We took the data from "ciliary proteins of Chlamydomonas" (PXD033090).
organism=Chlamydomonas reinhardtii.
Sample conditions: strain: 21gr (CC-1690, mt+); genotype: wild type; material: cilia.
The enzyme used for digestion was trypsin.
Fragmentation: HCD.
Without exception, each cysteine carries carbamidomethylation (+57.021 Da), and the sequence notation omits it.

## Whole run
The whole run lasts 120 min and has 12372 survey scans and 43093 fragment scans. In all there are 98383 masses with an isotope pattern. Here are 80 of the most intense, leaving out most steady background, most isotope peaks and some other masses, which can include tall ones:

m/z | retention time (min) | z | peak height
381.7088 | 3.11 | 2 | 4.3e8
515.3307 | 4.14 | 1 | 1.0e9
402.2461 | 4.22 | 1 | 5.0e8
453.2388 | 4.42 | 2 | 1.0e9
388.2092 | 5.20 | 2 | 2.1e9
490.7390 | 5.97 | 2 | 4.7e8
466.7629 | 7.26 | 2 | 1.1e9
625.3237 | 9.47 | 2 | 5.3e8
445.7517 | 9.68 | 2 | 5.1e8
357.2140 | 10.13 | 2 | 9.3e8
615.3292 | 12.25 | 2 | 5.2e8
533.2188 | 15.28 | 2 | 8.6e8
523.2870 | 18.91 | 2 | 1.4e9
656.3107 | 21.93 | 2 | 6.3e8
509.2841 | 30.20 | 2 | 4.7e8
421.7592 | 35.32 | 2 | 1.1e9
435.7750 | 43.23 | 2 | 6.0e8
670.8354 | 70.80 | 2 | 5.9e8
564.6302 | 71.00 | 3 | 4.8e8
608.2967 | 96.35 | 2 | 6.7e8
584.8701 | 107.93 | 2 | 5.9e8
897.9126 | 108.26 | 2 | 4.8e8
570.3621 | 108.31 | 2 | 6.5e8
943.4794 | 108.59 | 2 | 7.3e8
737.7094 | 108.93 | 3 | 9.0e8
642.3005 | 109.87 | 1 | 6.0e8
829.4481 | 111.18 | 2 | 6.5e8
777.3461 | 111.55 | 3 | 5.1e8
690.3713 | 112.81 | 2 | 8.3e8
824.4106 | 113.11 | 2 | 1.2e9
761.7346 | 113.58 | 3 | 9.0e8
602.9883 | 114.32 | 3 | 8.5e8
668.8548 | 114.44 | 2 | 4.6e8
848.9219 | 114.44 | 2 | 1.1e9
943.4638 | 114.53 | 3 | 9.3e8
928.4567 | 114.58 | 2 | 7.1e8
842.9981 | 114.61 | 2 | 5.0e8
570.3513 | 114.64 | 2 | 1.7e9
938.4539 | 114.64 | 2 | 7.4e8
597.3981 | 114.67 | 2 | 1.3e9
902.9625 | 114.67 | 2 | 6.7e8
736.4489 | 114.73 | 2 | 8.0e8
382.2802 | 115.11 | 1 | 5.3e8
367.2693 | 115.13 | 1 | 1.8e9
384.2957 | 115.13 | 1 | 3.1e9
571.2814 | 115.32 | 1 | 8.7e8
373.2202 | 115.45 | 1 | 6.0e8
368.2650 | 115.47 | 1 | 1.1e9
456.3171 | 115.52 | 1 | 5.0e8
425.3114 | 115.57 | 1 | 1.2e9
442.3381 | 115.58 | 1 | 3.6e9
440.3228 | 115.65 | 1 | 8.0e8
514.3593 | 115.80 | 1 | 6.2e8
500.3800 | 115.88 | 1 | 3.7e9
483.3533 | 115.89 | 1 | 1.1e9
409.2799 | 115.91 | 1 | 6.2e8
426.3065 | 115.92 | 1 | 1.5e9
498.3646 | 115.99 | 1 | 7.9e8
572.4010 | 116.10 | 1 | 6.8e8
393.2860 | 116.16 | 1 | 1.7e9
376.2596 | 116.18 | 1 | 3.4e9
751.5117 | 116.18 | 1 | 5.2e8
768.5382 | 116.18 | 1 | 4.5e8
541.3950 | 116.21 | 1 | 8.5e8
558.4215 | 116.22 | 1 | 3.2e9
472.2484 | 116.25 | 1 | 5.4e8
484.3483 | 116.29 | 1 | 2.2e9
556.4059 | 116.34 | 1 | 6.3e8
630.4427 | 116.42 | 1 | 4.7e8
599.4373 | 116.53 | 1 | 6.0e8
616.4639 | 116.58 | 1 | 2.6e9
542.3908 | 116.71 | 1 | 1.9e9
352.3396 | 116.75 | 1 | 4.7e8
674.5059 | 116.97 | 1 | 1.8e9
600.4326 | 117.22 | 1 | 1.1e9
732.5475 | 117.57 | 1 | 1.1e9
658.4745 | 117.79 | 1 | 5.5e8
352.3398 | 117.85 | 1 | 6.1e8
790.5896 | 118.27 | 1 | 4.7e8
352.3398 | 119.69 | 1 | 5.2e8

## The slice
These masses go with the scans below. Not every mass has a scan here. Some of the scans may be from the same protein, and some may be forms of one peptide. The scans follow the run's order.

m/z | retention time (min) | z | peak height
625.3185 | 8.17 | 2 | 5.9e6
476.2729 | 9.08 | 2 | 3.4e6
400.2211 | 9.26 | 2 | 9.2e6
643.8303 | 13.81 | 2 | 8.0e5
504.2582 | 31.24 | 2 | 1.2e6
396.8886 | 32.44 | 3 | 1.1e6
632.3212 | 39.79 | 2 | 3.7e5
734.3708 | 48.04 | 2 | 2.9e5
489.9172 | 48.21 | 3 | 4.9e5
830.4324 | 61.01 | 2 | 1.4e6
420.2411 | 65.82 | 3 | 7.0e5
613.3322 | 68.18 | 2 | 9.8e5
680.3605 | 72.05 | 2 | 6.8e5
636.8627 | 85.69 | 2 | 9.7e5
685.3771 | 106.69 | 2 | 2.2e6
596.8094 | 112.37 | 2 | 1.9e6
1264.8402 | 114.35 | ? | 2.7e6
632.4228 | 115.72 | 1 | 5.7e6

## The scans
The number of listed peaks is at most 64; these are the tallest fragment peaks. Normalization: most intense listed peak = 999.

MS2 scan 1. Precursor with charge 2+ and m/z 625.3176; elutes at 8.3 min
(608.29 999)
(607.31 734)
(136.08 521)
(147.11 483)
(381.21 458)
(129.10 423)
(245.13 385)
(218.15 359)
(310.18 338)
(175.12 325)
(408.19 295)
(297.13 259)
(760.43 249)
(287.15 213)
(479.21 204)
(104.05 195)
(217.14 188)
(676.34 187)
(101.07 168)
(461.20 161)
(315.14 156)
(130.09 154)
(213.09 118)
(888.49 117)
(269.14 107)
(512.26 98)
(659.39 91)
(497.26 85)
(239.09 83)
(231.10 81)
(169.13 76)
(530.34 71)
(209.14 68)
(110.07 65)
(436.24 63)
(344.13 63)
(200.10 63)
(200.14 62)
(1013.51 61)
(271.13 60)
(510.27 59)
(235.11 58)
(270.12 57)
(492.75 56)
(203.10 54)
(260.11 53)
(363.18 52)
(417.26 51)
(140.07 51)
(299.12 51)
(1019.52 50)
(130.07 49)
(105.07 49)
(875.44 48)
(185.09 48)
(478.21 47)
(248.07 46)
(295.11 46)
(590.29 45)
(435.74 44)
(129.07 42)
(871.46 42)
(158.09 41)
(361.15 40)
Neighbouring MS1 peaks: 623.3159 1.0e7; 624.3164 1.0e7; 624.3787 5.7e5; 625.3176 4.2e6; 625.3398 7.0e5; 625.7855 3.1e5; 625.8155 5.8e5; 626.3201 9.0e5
Fragment assignments:
101.07 immonium Q
104.05 immonium M
158.09 y1-NH3
175.12 y1
203.10 a2
213.09 b2-H2O
231.10 b2
344.13 b3-H2O
417.26 y3
435.74 y7-H2O^2
436.24 y7-NH3^2
510.27 y8^2
530.34 y4
659.39 y5
760.43 y6
871.46 y7-NH3
888.49 y7
1019.52 y8
First choice: ETMQTEINKR
Posterior probability: 99%

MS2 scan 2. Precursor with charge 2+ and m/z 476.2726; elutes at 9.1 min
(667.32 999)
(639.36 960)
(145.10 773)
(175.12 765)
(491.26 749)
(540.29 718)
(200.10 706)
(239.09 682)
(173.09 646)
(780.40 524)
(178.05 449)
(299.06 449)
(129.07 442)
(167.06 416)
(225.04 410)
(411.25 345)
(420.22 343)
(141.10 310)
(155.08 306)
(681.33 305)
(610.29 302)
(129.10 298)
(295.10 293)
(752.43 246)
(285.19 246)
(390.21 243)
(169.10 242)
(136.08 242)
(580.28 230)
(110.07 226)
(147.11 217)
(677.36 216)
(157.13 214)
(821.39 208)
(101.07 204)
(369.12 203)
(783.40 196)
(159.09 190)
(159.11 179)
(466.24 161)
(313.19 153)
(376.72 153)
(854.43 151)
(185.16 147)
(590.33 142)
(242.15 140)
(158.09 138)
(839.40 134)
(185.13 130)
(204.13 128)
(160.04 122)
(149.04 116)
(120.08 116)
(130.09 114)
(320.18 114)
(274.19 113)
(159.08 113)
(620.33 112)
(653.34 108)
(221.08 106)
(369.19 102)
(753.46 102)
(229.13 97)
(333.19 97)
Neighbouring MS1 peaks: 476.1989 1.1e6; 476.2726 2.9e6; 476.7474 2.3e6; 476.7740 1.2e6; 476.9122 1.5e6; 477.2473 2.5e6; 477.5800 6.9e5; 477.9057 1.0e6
Fragment assignments:
101.07 a2
110.07 immonium H
129.07 b2
158.09 y1-NH3
175.12 y1
200.10 b3
242.15 GAL internal
274.19 y2
285.19 a4
313.19 b4
320.18 y5^2
376.72 y6^2
411.25 y3
540.29 y4
639.36 y5
First choice: AGALVEHVR
Posterior probability: 99%

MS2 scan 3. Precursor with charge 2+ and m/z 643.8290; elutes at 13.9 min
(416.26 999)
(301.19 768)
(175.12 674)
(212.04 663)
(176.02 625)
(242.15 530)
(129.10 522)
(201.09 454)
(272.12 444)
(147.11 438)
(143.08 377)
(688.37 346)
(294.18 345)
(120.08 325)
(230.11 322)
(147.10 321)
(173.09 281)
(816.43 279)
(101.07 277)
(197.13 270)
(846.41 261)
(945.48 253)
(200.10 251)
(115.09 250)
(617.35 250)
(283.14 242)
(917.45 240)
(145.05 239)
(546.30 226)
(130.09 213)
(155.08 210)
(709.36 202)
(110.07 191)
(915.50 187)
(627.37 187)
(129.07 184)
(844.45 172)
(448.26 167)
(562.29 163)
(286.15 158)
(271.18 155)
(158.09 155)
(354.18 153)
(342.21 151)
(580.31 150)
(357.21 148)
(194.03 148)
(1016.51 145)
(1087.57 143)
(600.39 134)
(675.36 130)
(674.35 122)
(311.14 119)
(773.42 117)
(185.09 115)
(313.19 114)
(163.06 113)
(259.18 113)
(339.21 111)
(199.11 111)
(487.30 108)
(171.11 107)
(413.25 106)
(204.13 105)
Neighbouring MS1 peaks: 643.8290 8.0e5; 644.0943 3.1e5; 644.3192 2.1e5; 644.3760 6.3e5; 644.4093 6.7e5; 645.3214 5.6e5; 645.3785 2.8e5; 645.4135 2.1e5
Fragment assignments:
101.07 a2
110.07 immonium H
120.08 immonium F
129.07 b2
129.10 y1-H2O
130.09 y1-NH3
147.11 y1
242.15 b3
294.18 y2
313.19 ALQ internal
354.18 b7^2
448.26 y4-H2O
580.31 y5
709.36 y6
846.41 y7
917.45 y8
First choice: GALQAHENATFK
Posterior probability: 99%

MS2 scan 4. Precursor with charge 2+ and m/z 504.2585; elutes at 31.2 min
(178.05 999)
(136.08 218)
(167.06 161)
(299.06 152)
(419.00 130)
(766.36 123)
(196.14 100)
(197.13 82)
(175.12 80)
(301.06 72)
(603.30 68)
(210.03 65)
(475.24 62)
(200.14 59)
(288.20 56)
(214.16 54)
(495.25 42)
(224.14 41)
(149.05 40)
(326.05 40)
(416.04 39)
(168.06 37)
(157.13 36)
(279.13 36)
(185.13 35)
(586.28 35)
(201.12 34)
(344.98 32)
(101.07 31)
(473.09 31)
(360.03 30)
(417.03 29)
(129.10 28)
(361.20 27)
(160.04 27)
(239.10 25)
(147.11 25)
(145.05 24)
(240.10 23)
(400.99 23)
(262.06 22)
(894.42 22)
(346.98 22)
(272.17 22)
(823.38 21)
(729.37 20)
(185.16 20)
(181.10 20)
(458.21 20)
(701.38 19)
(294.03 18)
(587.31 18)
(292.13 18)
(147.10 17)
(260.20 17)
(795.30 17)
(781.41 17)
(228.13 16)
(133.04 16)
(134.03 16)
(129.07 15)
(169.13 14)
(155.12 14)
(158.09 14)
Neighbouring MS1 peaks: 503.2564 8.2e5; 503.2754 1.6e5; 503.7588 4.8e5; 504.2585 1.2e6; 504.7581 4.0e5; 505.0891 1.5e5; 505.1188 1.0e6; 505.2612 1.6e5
Fragment assignments:
101.07 a1
136.08 immonium Y
158.09 y1-NH3
175.12 y1
214.16 a2
224.14 b2-H2O
361.20 y2
458.21 y3-NH3
475.24 y3
495.25 precursor-H2O^2
586.28 y4-NH3
603.30 y4
766.36 y5
First choice: QLYQNWR
Posterior probability: 99%

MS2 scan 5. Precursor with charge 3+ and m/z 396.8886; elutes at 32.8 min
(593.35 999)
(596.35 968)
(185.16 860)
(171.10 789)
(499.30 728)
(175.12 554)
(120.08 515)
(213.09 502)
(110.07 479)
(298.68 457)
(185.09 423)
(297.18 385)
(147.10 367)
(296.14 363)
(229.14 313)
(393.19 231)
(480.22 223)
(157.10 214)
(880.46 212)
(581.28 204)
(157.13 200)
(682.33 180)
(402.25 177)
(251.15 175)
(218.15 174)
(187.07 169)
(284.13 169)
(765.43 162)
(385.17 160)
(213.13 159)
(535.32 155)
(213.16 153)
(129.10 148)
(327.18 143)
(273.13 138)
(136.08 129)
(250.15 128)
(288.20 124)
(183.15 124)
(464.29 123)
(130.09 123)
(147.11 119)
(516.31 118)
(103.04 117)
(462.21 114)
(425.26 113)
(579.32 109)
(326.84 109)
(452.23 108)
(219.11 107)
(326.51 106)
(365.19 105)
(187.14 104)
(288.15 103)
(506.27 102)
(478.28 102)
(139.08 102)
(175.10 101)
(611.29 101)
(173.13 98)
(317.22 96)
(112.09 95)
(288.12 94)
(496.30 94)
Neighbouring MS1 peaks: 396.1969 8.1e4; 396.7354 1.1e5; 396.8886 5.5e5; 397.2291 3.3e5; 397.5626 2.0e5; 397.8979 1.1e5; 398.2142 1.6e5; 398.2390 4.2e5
Fragment assignments:
110.07 immonium H
112.09 immonium R-NH3
157.10 a2
175.12 y1
185.09 b2
250.15 y4^2
296.14 SAH internal
298.68 y5^2
393.19 PSAH internal
402.25 y3
452.23 a5
462.21 b5-H2O
480.22 b5
499.30 y4
506.27 PSAHL internal
579.32 y5-NH3
596.35 y5
First choice: SPSAHLPPLNR
Posterior probability: 99%
Another precursor seems to contribute: LVPDATPAHIR, charge 3, m/z 397.23; its peaks: b2 213.16, y2 288.20, y3 425.26, y4 496.30, y5 593.35, y8 880.46

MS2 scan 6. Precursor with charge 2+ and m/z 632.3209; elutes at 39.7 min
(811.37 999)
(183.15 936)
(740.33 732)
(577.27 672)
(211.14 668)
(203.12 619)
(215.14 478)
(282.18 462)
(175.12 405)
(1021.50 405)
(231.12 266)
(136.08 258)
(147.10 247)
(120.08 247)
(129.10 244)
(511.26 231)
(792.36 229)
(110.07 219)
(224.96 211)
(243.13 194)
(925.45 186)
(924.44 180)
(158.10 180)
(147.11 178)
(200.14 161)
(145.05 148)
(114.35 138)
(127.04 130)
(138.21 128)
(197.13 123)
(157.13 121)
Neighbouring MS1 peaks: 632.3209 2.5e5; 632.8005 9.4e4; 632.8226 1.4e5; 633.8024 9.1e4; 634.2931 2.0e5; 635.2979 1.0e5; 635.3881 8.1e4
Fragment assignments:
136.08 immonium Y
175.12 y1
183.15 PL-CO internal
211.14 PL internal
215.14 a2
243.13 b2
282.18 PLA internal
511.26 y11^2
577.27 y7
740.33 y8
811.37 y9
924.44 y10
925.45 y10 13C
1021.50 y11
First choice: LEPLAYGGSSGGR
Posterior probability: 98%

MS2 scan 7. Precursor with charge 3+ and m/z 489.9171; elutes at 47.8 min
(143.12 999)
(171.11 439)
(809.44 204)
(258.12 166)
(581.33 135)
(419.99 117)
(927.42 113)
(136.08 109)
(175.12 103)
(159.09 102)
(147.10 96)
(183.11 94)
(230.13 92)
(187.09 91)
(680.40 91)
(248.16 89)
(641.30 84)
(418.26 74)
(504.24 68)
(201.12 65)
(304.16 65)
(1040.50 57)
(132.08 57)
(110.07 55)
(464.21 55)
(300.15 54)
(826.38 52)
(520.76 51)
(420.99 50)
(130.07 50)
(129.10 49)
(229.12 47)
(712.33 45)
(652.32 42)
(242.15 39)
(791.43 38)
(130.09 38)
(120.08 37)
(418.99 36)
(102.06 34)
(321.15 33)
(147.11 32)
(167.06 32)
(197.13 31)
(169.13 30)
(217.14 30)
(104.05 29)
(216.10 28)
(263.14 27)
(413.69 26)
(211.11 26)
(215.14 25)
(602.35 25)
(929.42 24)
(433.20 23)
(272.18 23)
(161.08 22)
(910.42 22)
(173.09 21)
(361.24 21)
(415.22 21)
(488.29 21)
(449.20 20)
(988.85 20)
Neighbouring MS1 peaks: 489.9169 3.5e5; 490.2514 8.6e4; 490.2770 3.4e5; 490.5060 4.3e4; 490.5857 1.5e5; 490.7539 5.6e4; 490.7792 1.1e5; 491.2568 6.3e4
Fragment assignments:
102.06 immonium E
110.07 immonium H
143.12 a2
159.09 immonium W
171.11 b2
175.12 y1
197.13 LT-H2O internal
215.14 LT internal
216.10 TN internal
230.13 AW-CO internal
242.15 b3
258.12 AW internal
304.16 y2
321.15 y5^2
413.69 y7^2
433.20 y3
464.21 y8^2
504.24 y4
520.76 y9^2
641.30 y5
712.33 y6
809.44 b8-H2O
826.38 y7
927.42 y8
1040.50 y9
First choice: AVAWLTNAHAEER
Posterior probability: 99%

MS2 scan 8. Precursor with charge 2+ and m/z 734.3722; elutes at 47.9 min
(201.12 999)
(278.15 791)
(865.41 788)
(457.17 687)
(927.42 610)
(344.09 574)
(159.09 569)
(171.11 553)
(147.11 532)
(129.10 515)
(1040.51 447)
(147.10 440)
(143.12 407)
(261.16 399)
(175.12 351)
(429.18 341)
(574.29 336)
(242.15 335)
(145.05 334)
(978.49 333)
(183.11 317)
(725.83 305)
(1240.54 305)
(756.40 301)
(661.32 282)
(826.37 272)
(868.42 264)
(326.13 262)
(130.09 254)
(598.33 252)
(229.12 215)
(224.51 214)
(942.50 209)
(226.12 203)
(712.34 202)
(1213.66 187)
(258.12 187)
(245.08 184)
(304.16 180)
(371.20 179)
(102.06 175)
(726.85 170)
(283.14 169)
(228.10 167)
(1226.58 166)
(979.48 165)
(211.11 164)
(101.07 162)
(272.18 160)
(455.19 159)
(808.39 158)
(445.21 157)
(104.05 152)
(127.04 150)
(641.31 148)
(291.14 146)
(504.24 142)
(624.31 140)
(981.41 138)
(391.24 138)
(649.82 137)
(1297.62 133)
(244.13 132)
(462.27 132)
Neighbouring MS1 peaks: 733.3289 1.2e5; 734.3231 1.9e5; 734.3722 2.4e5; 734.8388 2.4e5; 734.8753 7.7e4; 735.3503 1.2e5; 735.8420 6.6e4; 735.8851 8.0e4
Same neutral mass as scan 7, in a different charge state and at about the same time. Recurring here: that scan's y1, y2, y4, y5, y6, y7, y8 and y9.
Fragment assignments:
102.06 immonium E
143.12 a2
159.09 immonium W
171.11 b2
175.12 y1
242.15 b3
304.16 y2
371.20 AWL internal
504.24 y4
641.31 y5
712.34 y6
756.40 b7
826.37 y7
927.42 y8
1040.51 y9
1226.58 y10
1297.62 y11
First choice: AVAWLTNAHAEER
Posterior probability: 99%

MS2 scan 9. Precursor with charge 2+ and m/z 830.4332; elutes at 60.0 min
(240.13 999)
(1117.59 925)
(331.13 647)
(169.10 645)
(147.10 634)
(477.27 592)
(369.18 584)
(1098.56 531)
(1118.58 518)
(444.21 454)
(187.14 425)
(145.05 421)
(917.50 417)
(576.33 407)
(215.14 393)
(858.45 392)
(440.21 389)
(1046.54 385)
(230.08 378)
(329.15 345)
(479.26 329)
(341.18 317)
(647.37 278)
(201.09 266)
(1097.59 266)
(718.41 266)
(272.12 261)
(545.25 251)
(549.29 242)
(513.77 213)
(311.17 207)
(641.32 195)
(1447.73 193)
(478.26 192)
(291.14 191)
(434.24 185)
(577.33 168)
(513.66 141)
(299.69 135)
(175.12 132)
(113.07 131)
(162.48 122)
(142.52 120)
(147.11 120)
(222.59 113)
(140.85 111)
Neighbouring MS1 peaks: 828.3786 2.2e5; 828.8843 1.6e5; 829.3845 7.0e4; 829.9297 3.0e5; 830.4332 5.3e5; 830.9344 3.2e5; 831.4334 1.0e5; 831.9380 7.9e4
Fragment assignments:
147.11 y1
187.14 a2
215.14 b2
272.12 AEA internal
311.17 b3-H2O
329.15 NDV internal
331.13 TND internal
444.21 b4
477.27 y5
576.33 y6
647.37 y7
718.41 y8
917.50 y10
1046.54 y11
1117.59 y12
First choice: LTNDVAEAQAAVGTTAK
Posterior probability: 99%

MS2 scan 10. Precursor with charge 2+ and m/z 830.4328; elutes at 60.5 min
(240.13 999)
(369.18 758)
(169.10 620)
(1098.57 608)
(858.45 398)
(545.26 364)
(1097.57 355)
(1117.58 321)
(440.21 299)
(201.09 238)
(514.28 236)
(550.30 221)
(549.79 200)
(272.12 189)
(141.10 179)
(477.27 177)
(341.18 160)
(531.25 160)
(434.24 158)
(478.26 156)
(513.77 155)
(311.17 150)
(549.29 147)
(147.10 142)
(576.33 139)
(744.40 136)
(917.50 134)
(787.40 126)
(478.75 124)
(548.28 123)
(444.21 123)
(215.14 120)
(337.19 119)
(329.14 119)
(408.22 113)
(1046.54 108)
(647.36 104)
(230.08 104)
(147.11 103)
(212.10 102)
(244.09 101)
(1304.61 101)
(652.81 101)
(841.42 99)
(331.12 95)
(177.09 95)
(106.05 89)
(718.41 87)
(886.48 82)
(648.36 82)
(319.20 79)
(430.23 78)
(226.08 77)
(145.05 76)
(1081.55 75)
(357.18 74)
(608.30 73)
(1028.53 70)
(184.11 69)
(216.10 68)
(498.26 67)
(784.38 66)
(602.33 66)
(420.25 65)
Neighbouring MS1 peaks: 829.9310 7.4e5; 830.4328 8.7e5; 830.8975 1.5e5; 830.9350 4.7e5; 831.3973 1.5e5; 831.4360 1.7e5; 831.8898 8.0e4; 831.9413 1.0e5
The same precursor as scan 9. Recurring here: that scan's b2, b4, y1, y5, y8, y10, y11 and y12.
Fragment assignments:
147.11 y1
215.14 b2
311.17 b3-H2O
319.20 y3
420.25 y4
444.21 b4
477.27 y5
718.41 y8
917.50 y10
1028.53 y11-H2O
1046.54 y11
1117.58 y12
First choice: LTNDVAEAQAAVGTTAK
Posterior probability: 99%

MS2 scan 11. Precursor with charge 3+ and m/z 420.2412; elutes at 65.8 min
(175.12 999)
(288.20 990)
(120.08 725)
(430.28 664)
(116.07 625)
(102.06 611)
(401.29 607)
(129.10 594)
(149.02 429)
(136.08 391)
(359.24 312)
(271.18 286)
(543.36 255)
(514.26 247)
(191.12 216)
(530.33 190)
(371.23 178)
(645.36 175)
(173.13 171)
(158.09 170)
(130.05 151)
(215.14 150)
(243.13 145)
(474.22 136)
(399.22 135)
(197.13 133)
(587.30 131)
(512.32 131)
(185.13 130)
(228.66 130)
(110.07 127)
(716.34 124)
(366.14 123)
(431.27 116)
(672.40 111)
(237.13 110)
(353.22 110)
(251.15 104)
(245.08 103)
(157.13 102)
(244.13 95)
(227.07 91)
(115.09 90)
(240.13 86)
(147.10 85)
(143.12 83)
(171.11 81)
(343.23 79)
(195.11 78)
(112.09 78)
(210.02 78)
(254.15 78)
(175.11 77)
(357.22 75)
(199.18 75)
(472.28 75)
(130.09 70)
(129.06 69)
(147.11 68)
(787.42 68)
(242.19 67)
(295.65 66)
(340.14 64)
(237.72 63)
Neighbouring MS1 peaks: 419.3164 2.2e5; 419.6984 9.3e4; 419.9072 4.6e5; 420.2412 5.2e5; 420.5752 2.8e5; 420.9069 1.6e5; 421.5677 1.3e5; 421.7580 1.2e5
Fragment assignments:
102.06 immonium E
112.09 immonium R-NH3
158.09 y1-NH3
175.12 y1
244.13 b2
271.18 y2-NH3
288.20 y2
359.24 y3
430.28 y4
474.22 b4
543.36 y5
587.30 b5
672.40 y6
716.34 b6
First choice: KDTELELAALR
Posterior probability: 99%

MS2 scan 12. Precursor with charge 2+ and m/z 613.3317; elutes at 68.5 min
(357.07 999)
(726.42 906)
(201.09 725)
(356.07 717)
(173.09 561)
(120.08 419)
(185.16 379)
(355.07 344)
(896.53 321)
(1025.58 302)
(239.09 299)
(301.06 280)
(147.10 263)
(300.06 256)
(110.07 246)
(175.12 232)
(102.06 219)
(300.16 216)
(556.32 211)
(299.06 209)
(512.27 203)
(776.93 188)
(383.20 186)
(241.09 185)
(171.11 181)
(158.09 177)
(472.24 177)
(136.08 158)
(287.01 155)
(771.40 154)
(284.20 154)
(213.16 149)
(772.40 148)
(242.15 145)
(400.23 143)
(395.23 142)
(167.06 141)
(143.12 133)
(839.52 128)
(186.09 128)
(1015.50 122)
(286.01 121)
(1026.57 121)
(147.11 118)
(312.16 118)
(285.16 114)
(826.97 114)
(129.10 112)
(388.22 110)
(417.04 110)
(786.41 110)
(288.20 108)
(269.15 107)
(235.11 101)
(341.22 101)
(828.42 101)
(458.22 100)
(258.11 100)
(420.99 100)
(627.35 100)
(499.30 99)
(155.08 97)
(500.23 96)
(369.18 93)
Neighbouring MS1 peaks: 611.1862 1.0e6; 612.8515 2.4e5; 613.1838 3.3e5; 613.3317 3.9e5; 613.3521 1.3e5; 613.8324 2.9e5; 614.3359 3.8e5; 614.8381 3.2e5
Fragment assignments:
102.06 immonium E
158.09 y1-NH3
173.09 a2
175.12 y1
201.09 b2
284.20 GLL internal
285.16 GGVA internal
300.16 EGL internal
312.16 y3-NH3
341.22 GLLG internal
400.23 y4
472.24 a5
499.30 y5
500.23 b5
556.32 y6
726.42 y8
839.52 y9
896.53 y10
1025.58 y11
First choice: AEEGLLGGVAGPR
Posterior probability: 99%

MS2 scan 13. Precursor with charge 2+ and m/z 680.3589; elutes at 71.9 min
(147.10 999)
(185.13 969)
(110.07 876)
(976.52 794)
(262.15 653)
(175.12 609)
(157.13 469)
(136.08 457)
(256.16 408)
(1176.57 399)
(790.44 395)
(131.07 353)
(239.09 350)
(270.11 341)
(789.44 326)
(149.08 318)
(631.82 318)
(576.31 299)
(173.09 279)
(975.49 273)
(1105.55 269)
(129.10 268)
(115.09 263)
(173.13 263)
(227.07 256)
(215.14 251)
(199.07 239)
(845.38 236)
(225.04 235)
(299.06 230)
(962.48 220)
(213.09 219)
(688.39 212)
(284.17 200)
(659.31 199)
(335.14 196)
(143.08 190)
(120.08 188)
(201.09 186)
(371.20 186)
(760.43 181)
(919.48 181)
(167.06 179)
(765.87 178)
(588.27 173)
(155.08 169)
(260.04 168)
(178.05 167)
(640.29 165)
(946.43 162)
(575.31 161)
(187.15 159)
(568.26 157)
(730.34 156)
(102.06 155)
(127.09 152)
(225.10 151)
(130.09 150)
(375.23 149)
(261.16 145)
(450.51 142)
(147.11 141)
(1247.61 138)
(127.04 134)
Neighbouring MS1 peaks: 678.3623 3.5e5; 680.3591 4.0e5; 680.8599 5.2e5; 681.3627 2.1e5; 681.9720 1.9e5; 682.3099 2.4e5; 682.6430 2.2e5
Fragment assignments:
102.06 immonium E
157.13 a2
175.12 y1
185.13 b2
256.16 b3
262.15 y2
375.23 y3
575.31 y5
688.39 y6
789.44 y7
975.49 y9
First choice: LAAEGETLAEISR
Posterior probability: 99%

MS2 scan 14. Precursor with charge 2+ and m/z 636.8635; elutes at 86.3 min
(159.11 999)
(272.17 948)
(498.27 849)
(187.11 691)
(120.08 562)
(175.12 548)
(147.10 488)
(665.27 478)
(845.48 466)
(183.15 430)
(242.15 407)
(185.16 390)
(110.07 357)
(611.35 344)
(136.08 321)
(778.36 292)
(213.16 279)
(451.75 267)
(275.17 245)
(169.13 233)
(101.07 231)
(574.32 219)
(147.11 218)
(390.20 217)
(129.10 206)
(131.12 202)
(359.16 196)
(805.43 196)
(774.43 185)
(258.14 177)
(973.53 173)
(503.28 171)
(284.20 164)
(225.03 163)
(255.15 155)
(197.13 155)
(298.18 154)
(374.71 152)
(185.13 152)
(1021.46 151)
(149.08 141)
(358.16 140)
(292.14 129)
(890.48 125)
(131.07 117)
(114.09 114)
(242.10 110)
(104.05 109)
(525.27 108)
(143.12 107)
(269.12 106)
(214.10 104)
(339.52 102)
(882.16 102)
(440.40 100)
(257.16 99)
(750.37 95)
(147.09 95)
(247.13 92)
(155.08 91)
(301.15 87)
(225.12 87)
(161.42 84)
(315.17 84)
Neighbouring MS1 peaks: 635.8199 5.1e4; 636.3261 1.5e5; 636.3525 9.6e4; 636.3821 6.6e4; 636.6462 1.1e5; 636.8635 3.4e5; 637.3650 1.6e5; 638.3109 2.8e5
Fragment assignments:
101.07 immonium Q
129.10 y1-H2O
147.11 y1
159.11 a2
187.11 b2
257.16 y2-H2O
258.14 y2-NH3
275.17 y2
390.20 y3
503.28 y4
574.32 y5
774.43 y7
845.48 y8
973.53 y9
First choice: SVLQASLALDQK
Posterior probability: 99%

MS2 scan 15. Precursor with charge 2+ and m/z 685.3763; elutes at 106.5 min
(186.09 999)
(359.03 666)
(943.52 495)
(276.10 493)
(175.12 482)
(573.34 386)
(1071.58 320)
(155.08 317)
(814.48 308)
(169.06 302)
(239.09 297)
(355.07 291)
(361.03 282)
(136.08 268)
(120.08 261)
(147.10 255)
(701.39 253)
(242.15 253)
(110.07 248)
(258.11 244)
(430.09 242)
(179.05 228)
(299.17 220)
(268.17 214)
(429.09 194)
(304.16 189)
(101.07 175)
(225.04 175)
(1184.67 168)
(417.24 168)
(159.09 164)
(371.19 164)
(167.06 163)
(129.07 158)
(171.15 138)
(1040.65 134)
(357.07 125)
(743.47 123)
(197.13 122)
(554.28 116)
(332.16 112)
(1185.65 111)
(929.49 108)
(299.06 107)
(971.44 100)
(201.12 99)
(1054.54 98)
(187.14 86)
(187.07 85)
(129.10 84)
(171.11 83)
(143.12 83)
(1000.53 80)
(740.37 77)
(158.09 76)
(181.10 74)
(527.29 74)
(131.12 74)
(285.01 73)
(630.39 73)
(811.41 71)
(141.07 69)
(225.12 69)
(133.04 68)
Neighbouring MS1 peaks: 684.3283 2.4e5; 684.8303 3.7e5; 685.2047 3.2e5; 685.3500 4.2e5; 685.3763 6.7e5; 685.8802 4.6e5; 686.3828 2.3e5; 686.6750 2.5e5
Fragment assignments:
101.07 immonium Q
158.09 a2
169.06 b2-NH3
175.12 y1
186.09 b2
299.17 b3
304.16 y2
371.19 LQE internal
417.24 y3
527.29 y9-H2O^2
573.34 y5
701.39 y6
814.48 y7
943.52 y8
1071.58 y9
1184.67 y10
First choice: GQLQELQGVLER
Posterior probability: 99%

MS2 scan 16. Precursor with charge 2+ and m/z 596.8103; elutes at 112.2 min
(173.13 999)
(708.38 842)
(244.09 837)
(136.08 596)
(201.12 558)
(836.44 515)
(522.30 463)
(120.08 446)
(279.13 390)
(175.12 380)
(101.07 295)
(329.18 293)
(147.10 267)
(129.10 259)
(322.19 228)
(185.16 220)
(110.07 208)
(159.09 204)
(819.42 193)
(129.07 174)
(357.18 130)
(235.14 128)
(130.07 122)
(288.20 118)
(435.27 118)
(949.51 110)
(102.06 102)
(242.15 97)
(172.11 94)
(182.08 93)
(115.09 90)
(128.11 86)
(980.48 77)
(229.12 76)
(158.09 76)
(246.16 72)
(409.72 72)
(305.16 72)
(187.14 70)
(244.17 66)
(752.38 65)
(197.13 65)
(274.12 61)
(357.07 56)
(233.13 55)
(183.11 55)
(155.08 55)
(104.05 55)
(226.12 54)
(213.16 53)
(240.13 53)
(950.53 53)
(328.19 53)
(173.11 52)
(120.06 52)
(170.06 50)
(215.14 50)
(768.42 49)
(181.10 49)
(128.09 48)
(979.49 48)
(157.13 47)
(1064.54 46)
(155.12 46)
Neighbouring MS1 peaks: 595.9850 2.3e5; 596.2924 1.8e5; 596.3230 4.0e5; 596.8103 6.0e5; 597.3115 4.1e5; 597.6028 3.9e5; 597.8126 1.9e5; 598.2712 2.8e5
Fragment assignments:
101.07 a2
120.08 immonium F
129.07 b2
158.09 y1-NH3
159.09 immonium W
173.13 SI-CO internal
175.12 y1
183.11 SI-H2O internal
201.12 SI internal
229.12 DL internal
242.15 LQ internal
244.09 b3
274.12 WS internal
305.16 y2-NH3
322.19 y2
329.18 a4
357.18 b4
409.72 y6-H2O^2
435.27 y3
522.30 y4
708.38 y5
819.42 y6-NH3
836.44 y6
1064.54 y8
First choice: AGDLQWSIFR
Posterior probability: 99%

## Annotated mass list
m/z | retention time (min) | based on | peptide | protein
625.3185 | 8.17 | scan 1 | ETMQTEINKR | Flagellar associated protein (A0A2K3E0D7)
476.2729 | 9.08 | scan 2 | AGALVEHVR | Flagellar associated protein (A0A2K3E0D7)
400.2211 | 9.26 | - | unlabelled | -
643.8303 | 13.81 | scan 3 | GALQAHENATFK | Flagellar associated protein (A0A2K3E0D7)
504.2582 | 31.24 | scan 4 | QLYQNWR | Flagellar associated protein (A0A2K3E0D7)
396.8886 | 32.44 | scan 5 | SPSAHLPPLNR | Flagellar associated protein (A0A2K3E0D7)
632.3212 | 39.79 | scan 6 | LEPLAYGGSSGGR | Flagellar associated protein (A0A2K3E0D7)
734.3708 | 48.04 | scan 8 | AVAWLTNAHAEER | Flagellar associated protein (A0A2K3E0D7)
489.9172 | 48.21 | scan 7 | AVAWLTNAHAEER | Flagellar associated protein (A0A2K3E0D7)
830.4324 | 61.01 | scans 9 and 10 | LTNDVAEAQAAVGTTAK | Flagellar associated protein (A0A2K3E0D7)
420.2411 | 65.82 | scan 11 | KDTELELAALR | Flagellar associated protein (A0A2K3E0D7)
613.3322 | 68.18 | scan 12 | AEEGLLGGVAGPR | Flagellar associated protein (A0A2K3E0D7)
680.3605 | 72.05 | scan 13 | LAAEGETLAEISR | Flagellar associated protein (A0A2K3E0D7)
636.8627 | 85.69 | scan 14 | SVLQASLALDQK | Flagellar associated protein (A0A2K3E0D7)
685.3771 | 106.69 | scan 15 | GQLQELQGVLER | Flagellar associated protein (A0A2K3E0D7)
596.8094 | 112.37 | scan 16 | AGDLQWSIFR | Flagellar associated protein (A0A2K3E0D7)
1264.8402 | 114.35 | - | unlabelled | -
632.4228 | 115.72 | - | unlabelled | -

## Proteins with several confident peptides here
- Scans 1, 2, 3, 4, 5, 6, 7, 8, 9, 10, 11, 12, 13, 14, 15 and 16: 14 peptides of Flagellar associated protein (CHLRE_02g077600v5, A0A2K3E0D7). These scans cover residues 20-32, 52-62, 104-115, 281-293, 301-312, 373-381, 532-538, 670-682, 712-721, 864-873, 1062-1072, 1080-1091, 1217-1233 and 1435-1447 of its 1939 residues.